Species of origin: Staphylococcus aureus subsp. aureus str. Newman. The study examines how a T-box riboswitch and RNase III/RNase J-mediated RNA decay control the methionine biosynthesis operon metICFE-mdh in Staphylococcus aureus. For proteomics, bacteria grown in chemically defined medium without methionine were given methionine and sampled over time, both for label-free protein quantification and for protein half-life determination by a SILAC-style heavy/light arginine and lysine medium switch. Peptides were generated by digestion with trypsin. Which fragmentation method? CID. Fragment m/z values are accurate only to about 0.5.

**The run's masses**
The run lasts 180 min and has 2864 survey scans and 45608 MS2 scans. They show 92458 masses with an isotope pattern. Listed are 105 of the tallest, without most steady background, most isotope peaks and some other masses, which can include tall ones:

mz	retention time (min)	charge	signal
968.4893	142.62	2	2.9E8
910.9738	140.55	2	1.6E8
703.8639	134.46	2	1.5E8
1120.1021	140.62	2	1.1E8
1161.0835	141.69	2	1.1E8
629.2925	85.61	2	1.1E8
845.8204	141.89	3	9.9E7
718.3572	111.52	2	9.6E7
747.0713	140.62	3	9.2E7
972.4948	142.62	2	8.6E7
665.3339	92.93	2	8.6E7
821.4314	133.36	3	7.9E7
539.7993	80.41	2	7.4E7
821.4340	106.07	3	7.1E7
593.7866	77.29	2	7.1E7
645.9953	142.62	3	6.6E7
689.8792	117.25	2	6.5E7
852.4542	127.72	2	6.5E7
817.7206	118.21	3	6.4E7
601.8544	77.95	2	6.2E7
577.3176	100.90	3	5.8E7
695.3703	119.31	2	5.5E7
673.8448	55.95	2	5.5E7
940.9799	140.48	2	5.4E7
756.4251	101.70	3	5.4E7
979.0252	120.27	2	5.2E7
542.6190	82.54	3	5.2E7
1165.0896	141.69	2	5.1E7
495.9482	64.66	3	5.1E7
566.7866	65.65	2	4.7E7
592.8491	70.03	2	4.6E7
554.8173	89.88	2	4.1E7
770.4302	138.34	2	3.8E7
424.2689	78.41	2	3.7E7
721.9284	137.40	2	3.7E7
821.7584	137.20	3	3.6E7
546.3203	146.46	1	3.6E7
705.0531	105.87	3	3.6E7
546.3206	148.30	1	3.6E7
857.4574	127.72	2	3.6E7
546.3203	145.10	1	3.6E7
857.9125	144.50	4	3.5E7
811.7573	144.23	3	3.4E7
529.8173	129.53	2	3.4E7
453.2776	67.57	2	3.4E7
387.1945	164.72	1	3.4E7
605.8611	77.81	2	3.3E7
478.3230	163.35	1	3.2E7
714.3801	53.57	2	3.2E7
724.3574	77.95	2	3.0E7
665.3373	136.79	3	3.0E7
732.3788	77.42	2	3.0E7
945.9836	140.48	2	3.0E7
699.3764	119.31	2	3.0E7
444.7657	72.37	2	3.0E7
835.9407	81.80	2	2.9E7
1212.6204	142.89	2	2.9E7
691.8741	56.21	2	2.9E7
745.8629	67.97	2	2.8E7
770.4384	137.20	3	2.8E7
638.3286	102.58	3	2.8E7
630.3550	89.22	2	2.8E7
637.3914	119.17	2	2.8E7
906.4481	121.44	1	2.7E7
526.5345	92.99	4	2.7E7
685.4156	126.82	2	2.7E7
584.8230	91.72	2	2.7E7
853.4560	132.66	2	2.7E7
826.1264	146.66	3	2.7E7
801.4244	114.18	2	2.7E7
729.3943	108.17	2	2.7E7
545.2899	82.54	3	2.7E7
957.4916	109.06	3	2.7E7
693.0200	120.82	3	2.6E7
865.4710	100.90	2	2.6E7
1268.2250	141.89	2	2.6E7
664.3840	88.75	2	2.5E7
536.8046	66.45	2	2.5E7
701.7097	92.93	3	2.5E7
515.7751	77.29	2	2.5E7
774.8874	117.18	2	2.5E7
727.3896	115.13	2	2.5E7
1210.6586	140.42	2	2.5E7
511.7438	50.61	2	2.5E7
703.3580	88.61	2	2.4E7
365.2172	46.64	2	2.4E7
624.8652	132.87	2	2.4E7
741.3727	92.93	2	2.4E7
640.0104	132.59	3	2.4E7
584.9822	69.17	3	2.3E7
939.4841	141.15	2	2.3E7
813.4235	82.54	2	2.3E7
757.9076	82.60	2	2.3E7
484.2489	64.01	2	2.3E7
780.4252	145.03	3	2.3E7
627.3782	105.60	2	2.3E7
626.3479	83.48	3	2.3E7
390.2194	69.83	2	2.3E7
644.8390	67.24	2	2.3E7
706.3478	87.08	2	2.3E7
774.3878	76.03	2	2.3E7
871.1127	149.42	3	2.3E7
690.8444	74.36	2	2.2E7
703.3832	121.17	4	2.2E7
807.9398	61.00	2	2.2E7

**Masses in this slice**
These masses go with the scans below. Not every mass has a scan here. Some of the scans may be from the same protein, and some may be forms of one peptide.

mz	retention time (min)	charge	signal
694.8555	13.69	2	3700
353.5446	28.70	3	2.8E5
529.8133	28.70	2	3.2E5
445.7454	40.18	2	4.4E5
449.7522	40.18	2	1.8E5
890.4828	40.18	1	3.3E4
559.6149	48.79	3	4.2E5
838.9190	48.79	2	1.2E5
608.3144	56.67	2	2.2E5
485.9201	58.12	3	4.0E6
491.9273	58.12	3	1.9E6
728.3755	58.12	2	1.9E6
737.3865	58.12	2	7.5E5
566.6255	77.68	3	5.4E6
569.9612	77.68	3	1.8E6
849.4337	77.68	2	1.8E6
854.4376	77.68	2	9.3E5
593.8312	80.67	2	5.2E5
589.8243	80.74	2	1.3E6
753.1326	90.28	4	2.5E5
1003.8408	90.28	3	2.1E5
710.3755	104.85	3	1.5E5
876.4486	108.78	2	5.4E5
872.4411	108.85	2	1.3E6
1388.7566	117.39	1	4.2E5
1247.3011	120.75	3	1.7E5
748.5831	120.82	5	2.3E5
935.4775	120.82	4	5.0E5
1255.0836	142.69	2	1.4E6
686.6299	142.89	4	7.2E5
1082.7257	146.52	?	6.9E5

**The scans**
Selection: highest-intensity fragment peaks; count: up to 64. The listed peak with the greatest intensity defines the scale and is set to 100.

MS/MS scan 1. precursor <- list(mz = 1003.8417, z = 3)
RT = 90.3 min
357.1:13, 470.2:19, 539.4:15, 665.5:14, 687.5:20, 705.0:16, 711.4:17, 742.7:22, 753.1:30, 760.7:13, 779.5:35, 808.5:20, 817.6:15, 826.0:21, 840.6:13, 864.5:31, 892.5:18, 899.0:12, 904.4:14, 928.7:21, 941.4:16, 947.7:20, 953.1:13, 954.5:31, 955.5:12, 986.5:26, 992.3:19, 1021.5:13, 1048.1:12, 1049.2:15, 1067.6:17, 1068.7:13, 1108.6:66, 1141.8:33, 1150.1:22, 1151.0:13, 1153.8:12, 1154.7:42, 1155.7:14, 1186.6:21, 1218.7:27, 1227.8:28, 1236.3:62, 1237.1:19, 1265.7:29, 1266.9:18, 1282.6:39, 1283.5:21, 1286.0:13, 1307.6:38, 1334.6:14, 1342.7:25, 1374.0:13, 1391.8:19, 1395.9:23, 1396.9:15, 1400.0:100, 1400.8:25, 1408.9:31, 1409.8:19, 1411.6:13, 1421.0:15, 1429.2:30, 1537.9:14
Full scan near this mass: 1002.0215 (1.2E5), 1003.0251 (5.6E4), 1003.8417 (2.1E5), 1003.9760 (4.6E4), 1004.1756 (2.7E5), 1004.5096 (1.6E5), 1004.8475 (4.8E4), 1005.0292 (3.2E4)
Explained peaks:
| m/z | ion |
|---|---|
| 539.4 | y5 |
| 711.4 | y7 |
| 840.6 | y8 |
| 954.5 | y9 |
| 1067.6 | y10 |
| 1154.7 | y11 |
| 1282.6 | y12 |
| 1395.9 | y13 |
| 1048.1 | y19++ |
| 904.4 | y24+++ |
| 986.5 | b9 |
| 687.5 | b12++ |
| 864.5 | b15++ |
| 928.7 | b16++ |
| 1150.1 | b20++ |
| 1236.3 | b22++ |
| 1286.0 | b23++ |
| 1400.0 | b25++ |
| 1153.8 | y21-H2O++ |
| 955.5 | y9 isotope |
| 1068.7 | y10 isotope |
| 1155.7 | y11 isotope |
| 1283.5 | y12 isotope |
| 1396.9 | y13 isotope |
Ranking:
* AVEQEENDAK(+8.01)K(+8.01)DQLLQSLNEGDVIDGK(+8.01) (confidence 0.99)

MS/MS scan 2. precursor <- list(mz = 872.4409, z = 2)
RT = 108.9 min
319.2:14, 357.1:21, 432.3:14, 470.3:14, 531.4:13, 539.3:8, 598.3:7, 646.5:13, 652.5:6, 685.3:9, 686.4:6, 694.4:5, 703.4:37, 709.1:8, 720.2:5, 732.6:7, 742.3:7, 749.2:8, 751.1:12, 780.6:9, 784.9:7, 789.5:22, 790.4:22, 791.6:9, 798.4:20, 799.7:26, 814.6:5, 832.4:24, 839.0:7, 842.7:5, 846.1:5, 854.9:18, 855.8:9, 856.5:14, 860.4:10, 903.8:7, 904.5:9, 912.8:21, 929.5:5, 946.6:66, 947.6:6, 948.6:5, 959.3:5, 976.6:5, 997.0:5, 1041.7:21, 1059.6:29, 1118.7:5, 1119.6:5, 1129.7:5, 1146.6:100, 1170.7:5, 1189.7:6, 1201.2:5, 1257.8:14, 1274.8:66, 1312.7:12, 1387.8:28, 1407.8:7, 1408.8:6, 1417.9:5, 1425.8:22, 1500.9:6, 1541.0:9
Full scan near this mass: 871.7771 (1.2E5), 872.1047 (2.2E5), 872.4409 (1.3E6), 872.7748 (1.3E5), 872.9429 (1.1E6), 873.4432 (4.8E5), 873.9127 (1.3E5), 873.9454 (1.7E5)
Explained peaks:
| m/z | ion |
|---|---|
| 319.2 | y3 |
| 432.3 | y4 |
| 531.4 | y5 |
| 646.5 | y6 |
| 703.4 | y7 |
| 832.4 | y8 |
| 946.6 | y9 |
| 1059.6 | y10 |
| 1146.6 | y11 |
| 1274.8 | y12 |
| 1387.8 | y13 |
| 694.4 | y13++ |
| 1500.9 | y14 |
| 751.1 | y14++ |
| 357.1 | b3 |
| 470.3 | b4 |
| 598.3 | b5 |
| 685.3 | b6 |
| 798.4 | b7 |
| 1041.7 | b9 |
| 1312.7 | b12 |
| 1425.8 | b13 |
| 1541.0 | b14 |
| 814.6 | y8-H2O |
| 929.5 | y9-NH3 |
| 1129.7 | y11-NH3 |
| 1257.8 | y12-NH3 |
| 780.6 | b7-H2O |
| 1407.8 | b13-H2O |
| 947.6 | y9 isotope |
Ranking:
* DQLLQSLNEGDVIDGK (confidence 0.99)

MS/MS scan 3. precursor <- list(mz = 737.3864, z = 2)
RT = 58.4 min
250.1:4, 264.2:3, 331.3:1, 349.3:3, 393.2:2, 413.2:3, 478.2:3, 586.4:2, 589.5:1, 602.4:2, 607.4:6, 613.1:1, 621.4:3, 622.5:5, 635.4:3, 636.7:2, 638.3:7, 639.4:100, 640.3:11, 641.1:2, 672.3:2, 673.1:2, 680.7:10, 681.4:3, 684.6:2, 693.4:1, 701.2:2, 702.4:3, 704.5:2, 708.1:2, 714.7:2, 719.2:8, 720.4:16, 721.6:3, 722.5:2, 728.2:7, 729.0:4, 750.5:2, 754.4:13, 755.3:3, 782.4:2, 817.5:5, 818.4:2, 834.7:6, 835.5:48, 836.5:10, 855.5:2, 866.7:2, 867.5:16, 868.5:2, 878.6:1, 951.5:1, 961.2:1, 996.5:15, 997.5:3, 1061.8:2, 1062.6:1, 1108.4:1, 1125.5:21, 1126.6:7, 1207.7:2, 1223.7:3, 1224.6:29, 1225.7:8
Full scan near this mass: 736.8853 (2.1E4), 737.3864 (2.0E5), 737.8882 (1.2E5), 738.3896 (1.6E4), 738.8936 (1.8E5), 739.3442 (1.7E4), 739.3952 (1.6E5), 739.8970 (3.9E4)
Explained peaks:
| m/z | ion |
|---|---|
| 413.2 | y3 |
| 639.4 | y5 |
| 754.4 | y6 |
| 867.5 | y7 |
| 996.5 | y8 |
| 1125.5 | y9 |
| 1224.6 | y10 |
| 680.7 | y11++ |
| 250.1 | b2 |
| 349.3 | b3 |
| 478.2 | b4 |
| 607.4 | b5 |
| 720.4 | b6 |
| 835.5 | b7 |
| 621.4 | y5-H2O |
| 702.4 | b6-H2O |
| 817.5 | b7-H2O |
| 640.3 | y5 isotope |
| 755.3 | y6 isotope |
| 836.5 | b7 isotope |
| 868.5 | y7 isotope |
| 997.5 | y8 isotope |
| 1126.6 | y9 isotope |
| 1225.7 | y10 isotope |
Ranking:
* IK(+8.01)VEELDPENNR(+10.01) (confidence 0.99)

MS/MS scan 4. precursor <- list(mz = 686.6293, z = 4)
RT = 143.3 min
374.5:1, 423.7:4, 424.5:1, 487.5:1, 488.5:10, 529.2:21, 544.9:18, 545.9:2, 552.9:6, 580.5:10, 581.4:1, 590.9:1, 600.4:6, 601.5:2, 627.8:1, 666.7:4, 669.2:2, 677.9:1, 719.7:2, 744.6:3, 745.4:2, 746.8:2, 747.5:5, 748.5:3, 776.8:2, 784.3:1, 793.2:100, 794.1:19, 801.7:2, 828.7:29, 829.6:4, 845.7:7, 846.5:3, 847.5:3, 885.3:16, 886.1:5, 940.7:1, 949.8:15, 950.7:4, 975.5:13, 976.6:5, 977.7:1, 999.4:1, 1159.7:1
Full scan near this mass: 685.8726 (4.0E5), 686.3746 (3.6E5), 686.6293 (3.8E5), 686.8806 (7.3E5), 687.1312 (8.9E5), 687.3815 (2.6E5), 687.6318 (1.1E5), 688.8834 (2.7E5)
Explained peaks:
| m/z | ion |
|---|---|
| 744.6 | y14++ |
| 793.2 | y15++ |
| 828.7 | y16++ |
| 552.9 | y16+++ |
| 885.3 | y17++ |
| 949.8 | y18++ |
| 529.2 | b5 |
| 600.4 | b6 |
| 747.5 | b7 |
| 975.5 | b9 |
| 488.5 | b9++ |
| 544.9 | b10++ |
| 580.5 | b11++ or y5-NH3 |
| 601.5 | b6 isotope |
| 748.5 | b7 isotope |
| 976.6 | b9 isotope |
Ranking:
* (+26.02)-LANFGAFVEIAPGVQGLVHISEIAHK (confidence 0.40)

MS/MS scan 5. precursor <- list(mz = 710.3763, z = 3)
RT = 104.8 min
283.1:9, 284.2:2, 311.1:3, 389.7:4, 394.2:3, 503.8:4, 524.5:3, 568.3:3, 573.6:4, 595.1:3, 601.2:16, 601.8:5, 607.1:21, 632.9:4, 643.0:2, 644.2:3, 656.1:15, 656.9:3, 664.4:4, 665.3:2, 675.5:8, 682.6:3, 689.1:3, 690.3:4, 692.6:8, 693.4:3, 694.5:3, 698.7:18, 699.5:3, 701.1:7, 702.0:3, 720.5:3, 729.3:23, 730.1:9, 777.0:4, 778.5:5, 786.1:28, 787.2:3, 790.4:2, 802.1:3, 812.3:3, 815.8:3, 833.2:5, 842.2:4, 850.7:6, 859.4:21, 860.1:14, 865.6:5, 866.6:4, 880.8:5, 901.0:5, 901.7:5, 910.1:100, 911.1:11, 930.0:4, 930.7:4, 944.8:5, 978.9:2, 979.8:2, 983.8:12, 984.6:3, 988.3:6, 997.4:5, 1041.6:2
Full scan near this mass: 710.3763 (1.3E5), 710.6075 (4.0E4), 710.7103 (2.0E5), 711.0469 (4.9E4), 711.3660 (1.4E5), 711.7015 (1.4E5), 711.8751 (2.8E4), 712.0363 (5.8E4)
Explained peaks:
| m/z | ion |
|---|---|
| 778.5 | y6 |
| 503.8 | y8++ |
| 632.9 | y10++ |
| 786.1 | y13++ |
| 859.4 | y14++ |
| 910.1 | y15++ |
| 607.1 | y15+++ |
| 983.8 | y16++ |
| 656.1 | y16+++ |
| 311.1 | b2 |
| 601.2 | y15-H2O+++ |
| 394.2 | b3-H2O |
| 283.1 | a2 |
| 729.3 | b6 or y12++ |
Ranking:
* YFTFLGK(+8.01)EEIDR(+10.01)LEQSK(+8.01) (confidence 0.99)

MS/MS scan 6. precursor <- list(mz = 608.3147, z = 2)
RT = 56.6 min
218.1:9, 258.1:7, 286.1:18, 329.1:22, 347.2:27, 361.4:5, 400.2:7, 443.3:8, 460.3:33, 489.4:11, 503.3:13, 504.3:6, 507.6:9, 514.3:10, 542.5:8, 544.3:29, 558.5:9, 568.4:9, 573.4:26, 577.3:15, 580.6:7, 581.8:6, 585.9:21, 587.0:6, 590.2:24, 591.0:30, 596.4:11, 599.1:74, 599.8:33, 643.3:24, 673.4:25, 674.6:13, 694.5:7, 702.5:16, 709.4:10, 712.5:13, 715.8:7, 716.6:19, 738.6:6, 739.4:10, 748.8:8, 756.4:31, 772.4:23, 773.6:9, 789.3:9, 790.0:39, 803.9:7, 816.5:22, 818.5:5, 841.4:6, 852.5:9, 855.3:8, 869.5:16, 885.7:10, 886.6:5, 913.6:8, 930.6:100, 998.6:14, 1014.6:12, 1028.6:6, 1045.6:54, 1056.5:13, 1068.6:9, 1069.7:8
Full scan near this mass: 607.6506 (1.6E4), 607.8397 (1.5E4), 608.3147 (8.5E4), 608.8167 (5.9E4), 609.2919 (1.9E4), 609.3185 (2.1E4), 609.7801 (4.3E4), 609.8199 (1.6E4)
Explained peaks:
| m/z | ion |
|---|---|
| 218.1 | y2 |
| 347.2 | y3 |
| 460.3 | y4 |
| 573.4 | y5 |
| 702.5 | y6 |
| 816.5 | y7 |
| 930.6 | y8 |
| 1045.6 | y9 |
| 286.1 | b2 |
| 400.2 | b3 |
| 514.3 | b4 |
| 643.3 | b5 |
| 756.4 | b6 |
| 869.5 | b7 |
| 998.6 | b8 |
| 443.3 | y4-NH3 |
| 913.6 | y8-NH3 |
| 1028.6 | y9-NH3 |
| 739.4 | b6-NH3 |
| 852.5 | b7-NH3 |
| 258.1 | a2 |
| 599.1 | parent-H2O++ |
Ranking:
* (+57.02)-LDNNEIIEAK (confidence 0.85)

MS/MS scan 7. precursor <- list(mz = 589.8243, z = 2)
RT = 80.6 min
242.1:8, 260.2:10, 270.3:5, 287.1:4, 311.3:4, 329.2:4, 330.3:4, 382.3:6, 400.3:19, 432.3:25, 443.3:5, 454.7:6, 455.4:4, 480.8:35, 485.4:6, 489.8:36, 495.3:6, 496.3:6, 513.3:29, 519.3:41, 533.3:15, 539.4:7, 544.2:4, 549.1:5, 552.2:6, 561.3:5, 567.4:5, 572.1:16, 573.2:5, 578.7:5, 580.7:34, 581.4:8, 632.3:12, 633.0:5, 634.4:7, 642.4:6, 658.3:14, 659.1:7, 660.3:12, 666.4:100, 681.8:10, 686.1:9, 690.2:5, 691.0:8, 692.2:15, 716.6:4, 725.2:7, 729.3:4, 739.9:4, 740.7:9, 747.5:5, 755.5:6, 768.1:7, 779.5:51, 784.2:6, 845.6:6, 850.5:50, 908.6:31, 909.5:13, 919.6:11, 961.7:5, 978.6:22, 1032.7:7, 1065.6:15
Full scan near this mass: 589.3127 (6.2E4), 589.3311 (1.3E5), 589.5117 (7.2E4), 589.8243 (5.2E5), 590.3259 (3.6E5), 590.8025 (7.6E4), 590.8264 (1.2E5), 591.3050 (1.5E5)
Explained peaks:
| m/z | ion |
|---|---|
| 432.3 | y4 |
| 519.3 | y5 |
| 666.4 | y6 |
| 779.5 | y7 |
| 850.5 | y8 |
| 978.6 | y9 |
| 489.8 | y9++ |
| 1065.6 | y10 |
| 533.3 | y10++ |
| 329.2 | b3 |
| 400.3 | b4 |
| 513.3 | b5 |
| 660.3 | b6 |
| 747.5 | b7 |
| 1032.7 | b10 |
| 242.1 | y2-H2O |
| 480.8 | y9-H2O++ |
| 311.3 | b3-H2O |
| 382.3 | b4-H2O |
| 495.3 | b5-H2O |
| 496.3 | b5-NH3 |
| 642.4 | b6-H2O |
| 485.4 | a5 |
| 260.2 | y2 or y5++ |
| 580.7 | parent-H2O++ |
Ranking:
* ISQALFSGDLK (confidence 0.99)

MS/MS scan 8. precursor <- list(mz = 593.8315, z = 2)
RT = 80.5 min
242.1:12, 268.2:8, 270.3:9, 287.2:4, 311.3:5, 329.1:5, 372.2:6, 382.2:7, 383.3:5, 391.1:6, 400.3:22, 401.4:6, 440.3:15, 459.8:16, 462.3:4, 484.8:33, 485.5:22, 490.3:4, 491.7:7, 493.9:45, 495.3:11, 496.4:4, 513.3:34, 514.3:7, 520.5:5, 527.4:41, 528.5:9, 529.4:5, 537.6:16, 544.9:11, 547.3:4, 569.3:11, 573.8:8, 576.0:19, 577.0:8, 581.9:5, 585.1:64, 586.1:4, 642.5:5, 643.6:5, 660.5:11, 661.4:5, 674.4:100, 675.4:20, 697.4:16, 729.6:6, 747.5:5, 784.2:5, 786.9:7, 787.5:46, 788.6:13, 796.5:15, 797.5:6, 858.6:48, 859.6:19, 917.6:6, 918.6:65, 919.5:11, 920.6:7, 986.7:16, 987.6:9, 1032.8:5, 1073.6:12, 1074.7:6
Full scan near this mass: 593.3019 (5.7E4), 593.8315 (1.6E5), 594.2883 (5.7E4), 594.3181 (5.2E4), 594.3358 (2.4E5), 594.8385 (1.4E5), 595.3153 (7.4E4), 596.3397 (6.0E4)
Compared with scan 7, the neutral mass is about 8.01 Da heavier. The peaks in common include that scan's b4, b5, b6 and b7. Moved by the same mass: scan 7's y4 to 440.3, y5 to 527.4, y6 to 674.4, y7 to 787.5, y8 to 858.6.
Explained peaks:
| m/z | ion |
|---|---|
| 268.2 | y2 |
| 440.3 | y4 |
| 527.4 | y5 |
| 674.4 | y6 |
| 787.5 | y7 |
| 858.6 | y8 |
| 986.7 | y9 |
| 493.9 | y9++ |
| 1073.6 | y10 |
| 537.6 | y10++ |
| 400.3 | b4 |
| 513.3 | b5 |
| 660.5 | b6 |
| 747.5 | b7 |
| 919.5 | b9 |
| 484.8 | y9-H2O++ |
| 311.3 | b3-H2O |
| 382.2 | b4-H2O |
| 495.3 | b5-H2O |
| 642.5 | b6-H2O |
| 729.6 | b7-H2O |
| 372.2 | a4 |
| 585.1 | parent-H2O++ |
| 401.4 | b4 isotope |
| 514.3 | b5 isotope |
| 528.5 | y5 isotope |
| 661.4 | b6 isotope |
| 675.4 | y6 isotope |
| 788.6 | y7 isotope |
| 859.6 | y8 isotope |
| 920.6 | b9 isotope |
| 987.6 | y9 isotope |
| 1074.7 | y10 isotope |
Ranking:
* ISQALFSGDLK(+8.01) (confidence 0.99)

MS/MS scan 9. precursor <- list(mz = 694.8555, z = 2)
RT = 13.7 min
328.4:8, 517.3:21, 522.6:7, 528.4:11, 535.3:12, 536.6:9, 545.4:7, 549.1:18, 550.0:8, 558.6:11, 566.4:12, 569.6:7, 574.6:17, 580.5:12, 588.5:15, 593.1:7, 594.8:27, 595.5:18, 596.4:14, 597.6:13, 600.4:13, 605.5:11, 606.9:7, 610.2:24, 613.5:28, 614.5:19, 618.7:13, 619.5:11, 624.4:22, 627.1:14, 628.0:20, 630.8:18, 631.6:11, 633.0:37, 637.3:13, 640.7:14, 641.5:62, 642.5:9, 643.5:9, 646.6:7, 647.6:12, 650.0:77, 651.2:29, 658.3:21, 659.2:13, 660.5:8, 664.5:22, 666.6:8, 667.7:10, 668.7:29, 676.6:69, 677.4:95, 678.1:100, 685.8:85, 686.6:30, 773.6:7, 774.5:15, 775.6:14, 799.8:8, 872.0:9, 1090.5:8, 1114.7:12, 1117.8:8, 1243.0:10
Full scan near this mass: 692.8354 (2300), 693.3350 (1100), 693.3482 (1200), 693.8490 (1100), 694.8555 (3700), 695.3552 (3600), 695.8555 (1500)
Explained peaks:
| m/z | ion |
|---|---|
| 1090.5 | y9 |
| 595.5 | y10++ |
| 630.8 | y11++ |
| 528.4 | a5 |
| 685.8 | parent-H2O++ |
Ranking:
* KAVEQEENDAKK (confidence 0.95)

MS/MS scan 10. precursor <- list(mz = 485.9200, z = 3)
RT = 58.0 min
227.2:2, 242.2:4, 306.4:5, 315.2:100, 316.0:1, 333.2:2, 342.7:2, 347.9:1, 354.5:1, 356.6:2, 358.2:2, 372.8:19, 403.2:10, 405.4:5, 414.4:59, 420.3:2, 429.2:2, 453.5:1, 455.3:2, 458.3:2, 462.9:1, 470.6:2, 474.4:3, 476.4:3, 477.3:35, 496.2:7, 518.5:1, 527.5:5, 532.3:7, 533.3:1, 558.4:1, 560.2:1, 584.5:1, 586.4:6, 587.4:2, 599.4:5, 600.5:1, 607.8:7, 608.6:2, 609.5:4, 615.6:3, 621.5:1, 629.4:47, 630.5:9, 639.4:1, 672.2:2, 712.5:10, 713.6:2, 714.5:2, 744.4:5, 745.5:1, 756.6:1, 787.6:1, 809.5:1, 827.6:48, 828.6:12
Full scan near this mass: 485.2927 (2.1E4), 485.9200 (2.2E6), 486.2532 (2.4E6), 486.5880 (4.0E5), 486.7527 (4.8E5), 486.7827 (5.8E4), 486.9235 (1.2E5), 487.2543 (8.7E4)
Explained peaks:
| m/z | ion |
|---|---|
| 403.2 | y3 |
| 532.3 | y4 |
| 629.4 | y5 |
| 315.2 | y5++ |
| 744.4 | y6 |
| 372.8 | y6++ |
| 429.2 | y7++ |
| 607.8 | y10++ |
| 242.2 | b2 |
| 599.4 | b5 |
| 712.5 | b6 |
| 827.6 | b7 |
| 414.4 | b7++ |
| 527.5 | b9++ |
| 420.3 | y7-H2O++ |
| 533.3 | y4 isotope |
| 600.5 | b5 isotope |
| 630.5 | y5 isotope |
| 713.6 | b6 isotope |
| 745.5 | y6 isotope |
| 828.6 | b7 isotope |
Ranking:
* IKVEELDPENNR (confidence 0.99)

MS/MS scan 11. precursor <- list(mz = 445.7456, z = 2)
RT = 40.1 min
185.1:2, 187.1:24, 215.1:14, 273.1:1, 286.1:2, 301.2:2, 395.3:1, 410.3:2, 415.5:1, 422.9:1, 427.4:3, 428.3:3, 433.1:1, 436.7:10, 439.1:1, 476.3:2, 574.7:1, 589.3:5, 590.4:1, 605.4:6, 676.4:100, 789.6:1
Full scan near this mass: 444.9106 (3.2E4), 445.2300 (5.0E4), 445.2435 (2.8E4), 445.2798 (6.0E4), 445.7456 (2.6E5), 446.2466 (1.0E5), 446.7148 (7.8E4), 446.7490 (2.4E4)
Explained peaks:
| m/z | ion |
|---|---|
| 476.3 | y4 |
| 605.4 | y5 |
| 676.4 | y6 |
| 215.1 | b2 |
| 187.1 | a2 |
| 436.7 | parent-H2O++ |
Ranking:
* TLAEEVTK (confidence 0.99)

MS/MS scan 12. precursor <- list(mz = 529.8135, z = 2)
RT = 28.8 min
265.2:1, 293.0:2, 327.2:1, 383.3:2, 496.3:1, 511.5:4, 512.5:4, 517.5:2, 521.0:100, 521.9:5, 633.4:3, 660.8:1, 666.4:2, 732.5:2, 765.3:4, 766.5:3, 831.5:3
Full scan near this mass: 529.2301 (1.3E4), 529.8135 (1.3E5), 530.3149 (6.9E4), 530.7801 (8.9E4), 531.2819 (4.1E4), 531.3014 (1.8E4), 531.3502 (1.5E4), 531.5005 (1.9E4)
Explained peaks:
| m/z | ion |
|---|---|
| 383.3 | y4 |
| 633.4 | y6 |
| 831.5 | y8 |
| 327.2 | b3 |
| 521.0 | parent-H2O++ |
Ranking:
* QVVVHINGGK(+8.01) (confidence 0.90)

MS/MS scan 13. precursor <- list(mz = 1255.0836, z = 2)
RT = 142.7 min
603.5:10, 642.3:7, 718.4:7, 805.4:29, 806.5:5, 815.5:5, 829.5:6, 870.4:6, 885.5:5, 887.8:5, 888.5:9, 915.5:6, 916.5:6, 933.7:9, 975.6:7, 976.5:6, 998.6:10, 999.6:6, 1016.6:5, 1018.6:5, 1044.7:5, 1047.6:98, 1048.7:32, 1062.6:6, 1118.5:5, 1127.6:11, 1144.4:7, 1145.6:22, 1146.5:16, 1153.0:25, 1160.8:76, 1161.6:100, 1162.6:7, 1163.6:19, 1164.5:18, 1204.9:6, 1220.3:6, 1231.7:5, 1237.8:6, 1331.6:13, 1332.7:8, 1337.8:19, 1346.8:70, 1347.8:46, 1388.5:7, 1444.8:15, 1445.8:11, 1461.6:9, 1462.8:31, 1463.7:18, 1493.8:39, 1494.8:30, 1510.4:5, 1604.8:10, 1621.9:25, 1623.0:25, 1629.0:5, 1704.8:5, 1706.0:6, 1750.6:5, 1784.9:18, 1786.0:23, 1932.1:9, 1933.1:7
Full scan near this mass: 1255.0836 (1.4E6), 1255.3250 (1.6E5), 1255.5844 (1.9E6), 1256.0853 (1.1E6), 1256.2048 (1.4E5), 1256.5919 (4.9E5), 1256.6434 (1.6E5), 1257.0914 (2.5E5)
Explained peaks:
| m/z | ion |
|---|---|
| 603.5 | y5 |
| 718.4 | y6 |
| 805.4 | y7 |
| 933.7 | y8 |
| 1047.6 | y9 |
| 1160.8 | y10 |
| 1346.8 | y11 |
| 1493.8 | y12 |
| 1621.9 | y13 |
| 1784.9 | y14 |
| 1932.1 | y15 |
| 1204.9 | y19++ |
| 888.5 | b7 |
| 1016.6 | b8 |
| 1163.6 | b9 |
| 1462.8 | b11 |
| 1704.8 | b13 |
| 915.5 | y8-H2O |
| 1604.8 | y13-NH3 |
| 870.4 | b7-H2O |
| 998.6 | b8-H2O |
| 1145.6 | b9-H2O |
| 1331.6 | b10-H2O |
| 1444.8 | b11-H2O |
| 806.5 | y7 isotope |
| 1048.7 | y9 isotope |
| 1347.8 | y11 isotope |
| 1445.8 | b11-H2O isotope |
| 1463.7 | b11 isotope |
| 1494.8 | y12 isotope |
| 1623.0 | y13 isotope |
| 1706.0 | b13 isotope |
| 1786.0 | y14 isotope |
| 1933.1 | y15 isotope |
Ranking:
* TSPYEFYQFWINQSDEDVIK (confidence 0.99)

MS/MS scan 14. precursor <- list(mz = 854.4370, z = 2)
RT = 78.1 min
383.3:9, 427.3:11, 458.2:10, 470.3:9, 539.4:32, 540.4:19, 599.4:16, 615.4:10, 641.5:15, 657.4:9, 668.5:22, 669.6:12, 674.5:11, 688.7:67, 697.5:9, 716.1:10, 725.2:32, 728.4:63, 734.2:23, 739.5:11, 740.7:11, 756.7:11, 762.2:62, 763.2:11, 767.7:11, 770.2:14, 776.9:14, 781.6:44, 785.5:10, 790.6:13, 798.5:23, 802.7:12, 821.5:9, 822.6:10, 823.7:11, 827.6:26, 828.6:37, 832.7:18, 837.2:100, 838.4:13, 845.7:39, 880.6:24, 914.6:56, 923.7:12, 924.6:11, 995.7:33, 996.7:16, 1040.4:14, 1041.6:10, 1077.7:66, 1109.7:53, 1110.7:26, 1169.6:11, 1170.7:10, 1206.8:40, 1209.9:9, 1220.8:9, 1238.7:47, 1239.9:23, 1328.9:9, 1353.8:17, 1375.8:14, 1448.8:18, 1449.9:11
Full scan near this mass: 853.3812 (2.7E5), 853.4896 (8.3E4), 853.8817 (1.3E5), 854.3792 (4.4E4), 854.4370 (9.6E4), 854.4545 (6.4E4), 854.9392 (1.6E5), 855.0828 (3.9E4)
Explained peaks:
| m/z | ion |
|---|---|
| 383.3 | y3 |
| 539.4 | y5 |
| 668.5 | y6 |
| 781.6 | y7 |
| 880.6 | y8 |
| 995.7 | y9 |
| 1109.7 | y10 |
| 1238.7 | y11 |
| 1375.8 | y12 |
| 688.7 | y12++ |
| 762.2 | y13++ |
| 470.3 | b4 |
| 599.4 | b5 |
| 828.6 | b7 |
| 1040.4 | b9 |
| 1169.6 | b10 |
| 1220.8 | y11-H2O |
| 845.7 | parent-H2O++ |
| 669.6 | y6 isotope |
| 996.7 | y9 isotope |
| 1041.6 | b9 isotope |
| 1110.7 | y10 isotope |
| 1239.9 | y11 isotope |
Ranking:
* GQFHENDVIEGVVVR(+10.01) (confidence 0.99)

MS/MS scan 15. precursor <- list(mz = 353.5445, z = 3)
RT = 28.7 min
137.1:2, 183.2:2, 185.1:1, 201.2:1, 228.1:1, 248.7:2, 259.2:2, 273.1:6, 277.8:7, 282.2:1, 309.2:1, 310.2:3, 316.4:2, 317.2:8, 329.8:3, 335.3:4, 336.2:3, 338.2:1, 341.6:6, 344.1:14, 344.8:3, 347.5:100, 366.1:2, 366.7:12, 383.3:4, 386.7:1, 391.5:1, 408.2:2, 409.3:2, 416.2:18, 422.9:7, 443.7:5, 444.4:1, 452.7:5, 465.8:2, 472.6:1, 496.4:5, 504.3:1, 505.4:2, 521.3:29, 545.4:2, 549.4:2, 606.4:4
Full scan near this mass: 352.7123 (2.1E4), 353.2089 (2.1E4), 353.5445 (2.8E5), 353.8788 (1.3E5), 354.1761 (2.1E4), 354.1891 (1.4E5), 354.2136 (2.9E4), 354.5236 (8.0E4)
Explained peaks:
| m/z | ion |
|---|---|
| 383.3 | y4 |
| 496.4 | y5 |
| 317.2 | y6++ |
| 366.7 | y7++ |
| 416.2 | y8++ |
| 452.7 | b9++ |
| 310.2 | b3-NH3 |
| 408.2 | b4-H2O |
| 347.5 | parent-H2O+++ |
Ranking:
* QVVVHINGGK(+8.01) (confidence 0.99)

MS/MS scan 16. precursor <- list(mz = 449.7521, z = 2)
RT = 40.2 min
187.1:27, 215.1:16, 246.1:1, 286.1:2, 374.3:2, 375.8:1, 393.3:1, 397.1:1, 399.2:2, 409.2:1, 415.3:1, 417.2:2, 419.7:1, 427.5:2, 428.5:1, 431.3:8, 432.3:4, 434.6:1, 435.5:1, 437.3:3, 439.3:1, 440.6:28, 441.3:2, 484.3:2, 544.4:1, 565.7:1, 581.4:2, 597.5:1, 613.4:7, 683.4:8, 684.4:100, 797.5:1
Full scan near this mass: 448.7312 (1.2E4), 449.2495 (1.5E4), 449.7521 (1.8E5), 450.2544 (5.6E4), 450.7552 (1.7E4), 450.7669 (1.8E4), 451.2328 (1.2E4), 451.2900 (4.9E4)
Against scan 11, this peptide measures about 8.01 Da heavier. Recurring here: that scan's b2. Shifted by that mass: that scan's y4 to 484.3, y5 to 613.4, y6 to 684.4.
Explained peaks:
| m/z | ion |
|---|---|
| 484.3 | y4 |
| 613.4 | y5 |
| 684.4 | y6 |
| 399.2 | y7++ |
| 215.1 | b2 |
| 286.1 | b3 |
| 415.3 | b4 |
| 187.1 | a2 |
| 440.6 | parent-H2O++ |
Ranking:
* TLAEEVTK(+8.01) (confidence 0.99)

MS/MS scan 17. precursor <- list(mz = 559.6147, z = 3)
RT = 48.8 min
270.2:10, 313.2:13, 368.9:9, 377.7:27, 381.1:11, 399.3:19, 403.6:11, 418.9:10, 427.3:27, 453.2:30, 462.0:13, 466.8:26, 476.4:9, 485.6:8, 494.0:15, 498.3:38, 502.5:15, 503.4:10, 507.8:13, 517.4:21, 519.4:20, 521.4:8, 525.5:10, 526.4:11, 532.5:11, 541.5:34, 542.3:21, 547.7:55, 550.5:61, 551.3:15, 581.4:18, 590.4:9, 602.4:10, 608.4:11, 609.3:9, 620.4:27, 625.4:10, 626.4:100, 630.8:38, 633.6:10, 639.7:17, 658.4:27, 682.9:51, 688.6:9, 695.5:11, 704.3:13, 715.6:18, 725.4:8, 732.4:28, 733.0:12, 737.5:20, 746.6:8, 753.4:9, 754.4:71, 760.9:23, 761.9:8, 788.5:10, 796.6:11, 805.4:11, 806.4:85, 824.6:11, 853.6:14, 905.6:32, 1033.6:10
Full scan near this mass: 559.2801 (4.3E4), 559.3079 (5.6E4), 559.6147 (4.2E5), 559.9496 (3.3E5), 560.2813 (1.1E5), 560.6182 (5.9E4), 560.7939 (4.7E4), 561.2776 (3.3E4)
Explained peaks:
| m/z | ion |
|---|---|
| 270.2 | y2 |
| 399.3 | y3 |
| 498.3 | y4 |
| 626.4 | y5 |
| 754.4 | y6 |
| 853.6 | y7 |
| 427.3 | y7++ |
| 688.6 | y12++ |
| 824.6 | b8 |
| 526.4 | b10++ |
| 590.4 | b11++ |
| 608.4 | y5-H2O |
| 519.4 | b5-H2O |
| 620.4 | y11++ or b6-H2O |
| 695.5 | b7 or b13-H2O++ |
Ranking:
* EGDK(+8.01)VTGEVQQVEDK(+8.01) (confidence 0.99)

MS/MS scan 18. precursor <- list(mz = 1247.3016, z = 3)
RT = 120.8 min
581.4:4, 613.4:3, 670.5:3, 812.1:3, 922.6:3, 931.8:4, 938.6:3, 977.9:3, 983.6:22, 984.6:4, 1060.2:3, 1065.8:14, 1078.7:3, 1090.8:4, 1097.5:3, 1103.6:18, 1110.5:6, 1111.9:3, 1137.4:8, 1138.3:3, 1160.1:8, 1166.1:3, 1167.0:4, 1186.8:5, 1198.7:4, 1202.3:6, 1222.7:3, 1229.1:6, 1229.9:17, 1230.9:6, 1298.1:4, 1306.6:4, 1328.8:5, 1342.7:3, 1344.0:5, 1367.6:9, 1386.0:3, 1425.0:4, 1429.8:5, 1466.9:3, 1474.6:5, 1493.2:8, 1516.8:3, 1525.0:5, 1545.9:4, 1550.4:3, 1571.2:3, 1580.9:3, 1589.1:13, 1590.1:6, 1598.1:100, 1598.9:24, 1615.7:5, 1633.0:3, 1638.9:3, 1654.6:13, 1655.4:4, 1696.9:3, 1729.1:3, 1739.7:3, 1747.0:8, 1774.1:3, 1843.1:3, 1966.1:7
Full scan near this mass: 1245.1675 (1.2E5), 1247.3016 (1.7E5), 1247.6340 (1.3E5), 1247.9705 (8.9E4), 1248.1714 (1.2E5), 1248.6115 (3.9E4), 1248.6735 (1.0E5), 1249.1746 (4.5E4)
Explained peaks:
| m/z | ion |
|---|---|
| 581.4 | y5 |
| 938.6 | y8 |
| 1110.5 | y10 |
| 1367.6 | y12 |
| 1966.1 | y18 |
| 983.6 | y18++ |
| 1166.1 | y21++ |
| 1328.8 | y24++ |
| 1598.1 | y29++ |
| 1065.8 | y29+++ |
| 1654.6 | y30++ |
| 1103.6 | y30+++ |
| 1545.9 | b14 |
| 1774.1 | b16 |
| 1137.4 | b21++ |
| 1186.8 | b22++ |
| 1696.9 | b31++ |
| 1589.1 | y29-H2O++ or y29-NH3++ |
Ranking:
* FNGIIPISQLSTHHIDSPSEVVKEGDEVEAYVTK via the M+1 peak (confidence 0.85)

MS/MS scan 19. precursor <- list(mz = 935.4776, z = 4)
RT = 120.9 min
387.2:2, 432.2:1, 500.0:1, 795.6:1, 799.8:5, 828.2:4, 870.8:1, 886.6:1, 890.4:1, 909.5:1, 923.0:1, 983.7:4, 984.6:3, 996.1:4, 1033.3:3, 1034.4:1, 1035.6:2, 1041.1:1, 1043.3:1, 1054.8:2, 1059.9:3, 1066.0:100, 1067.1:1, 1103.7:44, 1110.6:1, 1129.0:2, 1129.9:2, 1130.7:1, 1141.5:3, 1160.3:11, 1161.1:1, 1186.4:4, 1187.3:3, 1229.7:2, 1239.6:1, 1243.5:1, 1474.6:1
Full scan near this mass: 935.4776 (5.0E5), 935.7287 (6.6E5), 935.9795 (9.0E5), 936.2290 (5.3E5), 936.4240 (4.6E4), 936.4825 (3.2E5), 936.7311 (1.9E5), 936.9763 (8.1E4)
Explained peaks:
| m/z | ion |
|---|---|
| 983.7 | y18++ |
| 1033.3 | y28+++ |
| 1066.0 | y29+++ |
| 1160.3 | y32+++ |
Ranking:
* FNGIIPISQLSTHHIDSPSEVVKEGDEVEAYVTK (confidence 0.90)

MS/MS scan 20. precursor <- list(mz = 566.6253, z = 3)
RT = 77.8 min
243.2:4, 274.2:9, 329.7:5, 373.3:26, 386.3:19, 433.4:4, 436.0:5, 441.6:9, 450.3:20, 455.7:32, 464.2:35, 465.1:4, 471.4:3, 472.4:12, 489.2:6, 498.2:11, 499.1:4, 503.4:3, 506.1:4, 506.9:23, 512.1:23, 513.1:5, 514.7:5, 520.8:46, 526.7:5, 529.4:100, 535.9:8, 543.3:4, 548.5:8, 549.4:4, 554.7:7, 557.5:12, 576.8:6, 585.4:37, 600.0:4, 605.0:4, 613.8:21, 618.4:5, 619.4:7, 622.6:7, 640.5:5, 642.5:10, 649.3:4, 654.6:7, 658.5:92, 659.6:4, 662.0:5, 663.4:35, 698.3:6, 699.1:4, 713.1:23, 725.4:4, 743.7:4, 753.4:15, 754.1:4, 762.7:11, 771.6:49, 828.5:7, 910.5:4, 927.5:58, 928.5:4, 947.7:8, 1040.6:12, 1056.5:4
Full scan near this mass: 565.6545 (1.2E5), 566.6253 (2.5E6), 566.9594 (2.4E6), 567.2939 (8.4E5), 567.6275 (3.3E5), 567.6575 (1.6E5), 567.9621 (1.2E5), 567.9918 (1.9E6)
Compared with scan 14, the neutral mass is about 10.01 Da lighter. The peaks in common include scan 14's b7 and b9. Shifted by that mass: scan 14's y3 to 373.3, y5 to 529.4, y6 to 658.5, y7 to 771.6.
Explained peaks:
| m/z | ion |
|---|---|
| 274.2 | y2 |
| 373.3 | y3 |
| 472.4 | y4 |
| 529.4 | y5 |
| 658.5 | y6 |
| 771.6 | y7 |
| 386.3 | y7++ |
| 436.0 | y8++ |
| 828.5 | b7 |
| 927.5 | b8 |
| 464.2 | b8++ |
| 1040.6 | b9 |
| 520.8 | b9++ |
| 585.4 | b10++ |
| 613.8 | b11++ |
| 663.4 | b12++ |
| 713.1 | b13++ |
| 762.7 | b14++ |
| 640.5 | y6-H2O |
| 753.4 | b14-H2O++ or y7-H2O |
| 659.6 | y6 isotope |
| 928.5 | b8 isotope |
Ranking:
* GQFHENDVIEGVVVR (confidence 0.99)

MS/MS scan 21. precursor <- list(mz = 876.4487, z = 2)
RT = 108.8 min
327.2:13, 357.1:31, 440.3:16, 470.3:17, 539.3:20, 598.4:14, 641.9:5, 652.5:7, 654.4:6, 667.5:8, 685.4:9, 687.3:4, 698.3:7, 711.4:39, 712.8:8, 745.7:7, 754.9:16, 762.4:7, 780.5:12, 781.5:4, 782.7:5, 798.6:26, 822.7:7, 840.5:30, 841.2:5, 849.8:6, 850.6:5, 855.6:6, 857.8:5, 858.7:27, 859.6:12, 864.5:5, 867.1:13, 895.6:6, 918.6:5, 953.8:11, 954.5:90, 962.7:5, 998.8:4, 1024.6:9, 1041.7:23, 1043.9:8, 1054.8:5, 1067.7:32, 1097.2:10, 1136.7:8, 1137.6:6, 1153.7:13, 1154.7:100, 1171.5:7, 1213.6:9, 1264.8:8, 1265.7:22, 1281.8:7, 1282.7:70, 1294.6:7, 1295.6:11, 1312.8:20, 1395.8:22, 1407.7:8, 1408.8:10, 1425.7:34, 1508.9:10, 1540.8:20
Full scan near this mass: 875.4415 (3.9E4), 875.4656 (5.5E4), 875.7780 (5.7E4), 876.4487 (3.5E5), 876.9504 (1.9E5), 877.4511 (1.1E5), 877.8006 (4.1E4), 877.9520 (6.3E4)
Compared with scan 2, this peptide measures about 8.02 Da heavier. Recurring here: scan 2's b4, b5, b6, b7, b9, b12, b13 and b14. Moved by the same mass: that scan's y3 to 327.2, y4 to 440.3, y5 to 539.3, y6 to 654.4, y7 to 711.4.
Explained peaks:
| m/z | ion |
|---|---|
| 327.2 | y3 |
| 440.3 | y4 |
| 539.3 | y5 |
| 654.4 | y6 |
| 711.4 | y7 |
| 840.5 | y8 |
| 954.5 | y9 |
| 1067.7 | y10 |
| 1154.7 | y11 |
| 1282.7 | y12 |
| 641.9 | y12++ |
| 1395.8 | y13 |
| 698.3 | y13++ |
| 1508.9 | y14 |
| 754.9 | y14++ |
| 357.1 | b3 |
| 470.3 | b4 |
| 598.4 | b5 |
| 685.4 | b6 |
| 798.6 | b7 |
| 1041.7 | b9 |
| 1213.6 | b11 |
| 1312.8 | b12 |
| 1425.7 | b13 |
| 1540.8 | b14 |
| 1264.8 | y12-H2O |
| 1265.7 | y12-NH3 |
| 667.5 | b6-H2O |
| 780.5 | b7-H2O |
| 895.6 | b8-NH3 |
| 1024.6 | b9-NH3 |
| 1294.6 | b12-H2O |
| 1407.7 | b13-H2O |
| 1408.8 | b13-NH3 |
Ranking:
* DQLLQSLNEGDVIDGK(+8.01) (confidence 0.99)

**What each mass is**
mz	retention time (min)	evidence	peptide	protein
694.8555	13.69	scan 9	KAVEQEENDAKK	rpsA
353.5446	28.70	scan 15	QVVVHINGGK(+8.01)	rpsA
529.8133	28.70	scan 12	QVVVHINGGK(+8.01)	rpsA
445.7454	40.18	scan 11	TLAEEVTK	tyrS
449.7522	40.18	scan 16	TLAEEVTK(+8.01)	tyrS
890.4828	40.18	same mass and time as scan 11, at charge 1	TLAEEVTK	tyrS
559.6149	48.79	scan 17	EGDK(+8.01)VTGEVQQVEDK(+8.01)	rpsA
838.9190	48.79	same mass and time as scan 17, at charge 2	EGDK(+8.01)VTGEVQQVEDK(+8.01)	rpsA
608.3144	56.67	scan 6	(+57.02)-LDNNEIIEAK	rpsA
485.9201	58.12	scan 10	IKVEELDPENNR	rpsA
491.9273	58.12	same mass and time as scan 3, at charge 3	IK(+8.01)VEELDPENNR(+10.01)	rpsA
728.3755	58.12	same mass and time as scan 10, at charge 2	IKVEELDPENNR	rpsA
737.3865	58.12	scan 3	IK(+8.01)VEELDPENNR(+10.01)	rpsA
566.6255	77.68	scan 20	GQFHENDVIEGVVVR	rpsA
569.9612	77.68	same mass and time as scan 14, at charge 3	GQFHENDVIEGVVVR(+10.01)	rpsA
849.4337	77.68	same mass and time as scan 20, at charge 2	GQFHENDVIEGVVVR	rpsA
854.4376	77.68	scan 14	GQFHENDVIEGVVVR(+10.01)	rpsA
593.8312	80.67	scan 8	ISQALFSGDLK(+8.01)	tyrS
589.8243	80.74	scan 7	ISQALFSGDLK	tyrS
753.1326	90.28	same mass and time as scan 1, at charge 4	AVEQEENDAK(+8.01)K(+8.01)DQLLQSLNEGDVIDGK(+8.01)	a variant or close relative of rpsA
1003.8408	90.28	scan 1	AVEQEENDAK(+8.01)K(+8.01)DQLLQSLNEGDVIDGK(+8.01)	a variant or close relative of rpsA
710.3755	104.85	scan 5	YFTFLGK(+8.01)EEIDR(+10.01)LEQSK(+8.01)	tyrS
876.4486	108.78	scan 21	DQLLQSLNEGDVIDGK(+8.01)	a variant or close relative of rpsA
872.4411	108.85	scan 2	DQLLQSLNEGDVIDGK	a variant or close relative of rpsA
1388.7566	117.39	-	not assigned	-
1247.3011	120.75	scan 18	FNGIIPISQLSTHHIDSPSEVVKEGDEVEAYVTK via the M+1 peak	rpsA
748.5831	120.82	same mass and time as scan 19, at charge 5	FNGIIPISQLSTHHIDSPSEVVKEGDEVEAYVTK	rpsA
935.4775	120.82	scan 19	FNGIIPISQLSTHHIDSPSEVVKEGDEVEAYVTK	rpsA
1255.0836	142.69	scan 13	TSPYEFYQFWINQSDEDVIK	tyrS
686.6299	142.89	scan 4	(+26.02)-LANFGAFVEIAPGVQGLVHISEIAHK (only a guess)	rpsA, if the peptide is right
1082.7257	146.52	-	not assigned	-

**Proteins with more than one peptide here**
- Scans 1, 2, 3, 6, 9, 10, 12, 14, 15, 17, 18, 19, 20 and 21: 9 peptides of Small ribosomal subunit protein bS1 (rpsA, Q99U14) or of its close relatives. Scan 4 may belong here too.
- Scans 5, 7, 8, 11, 13 and 16: 4 peptides of Tyrosine--tRNA ligase (tyrS, A6QHR2). These scans cover residues 247-266, 270-286, 298-305 and 319-329 of its 420 residues.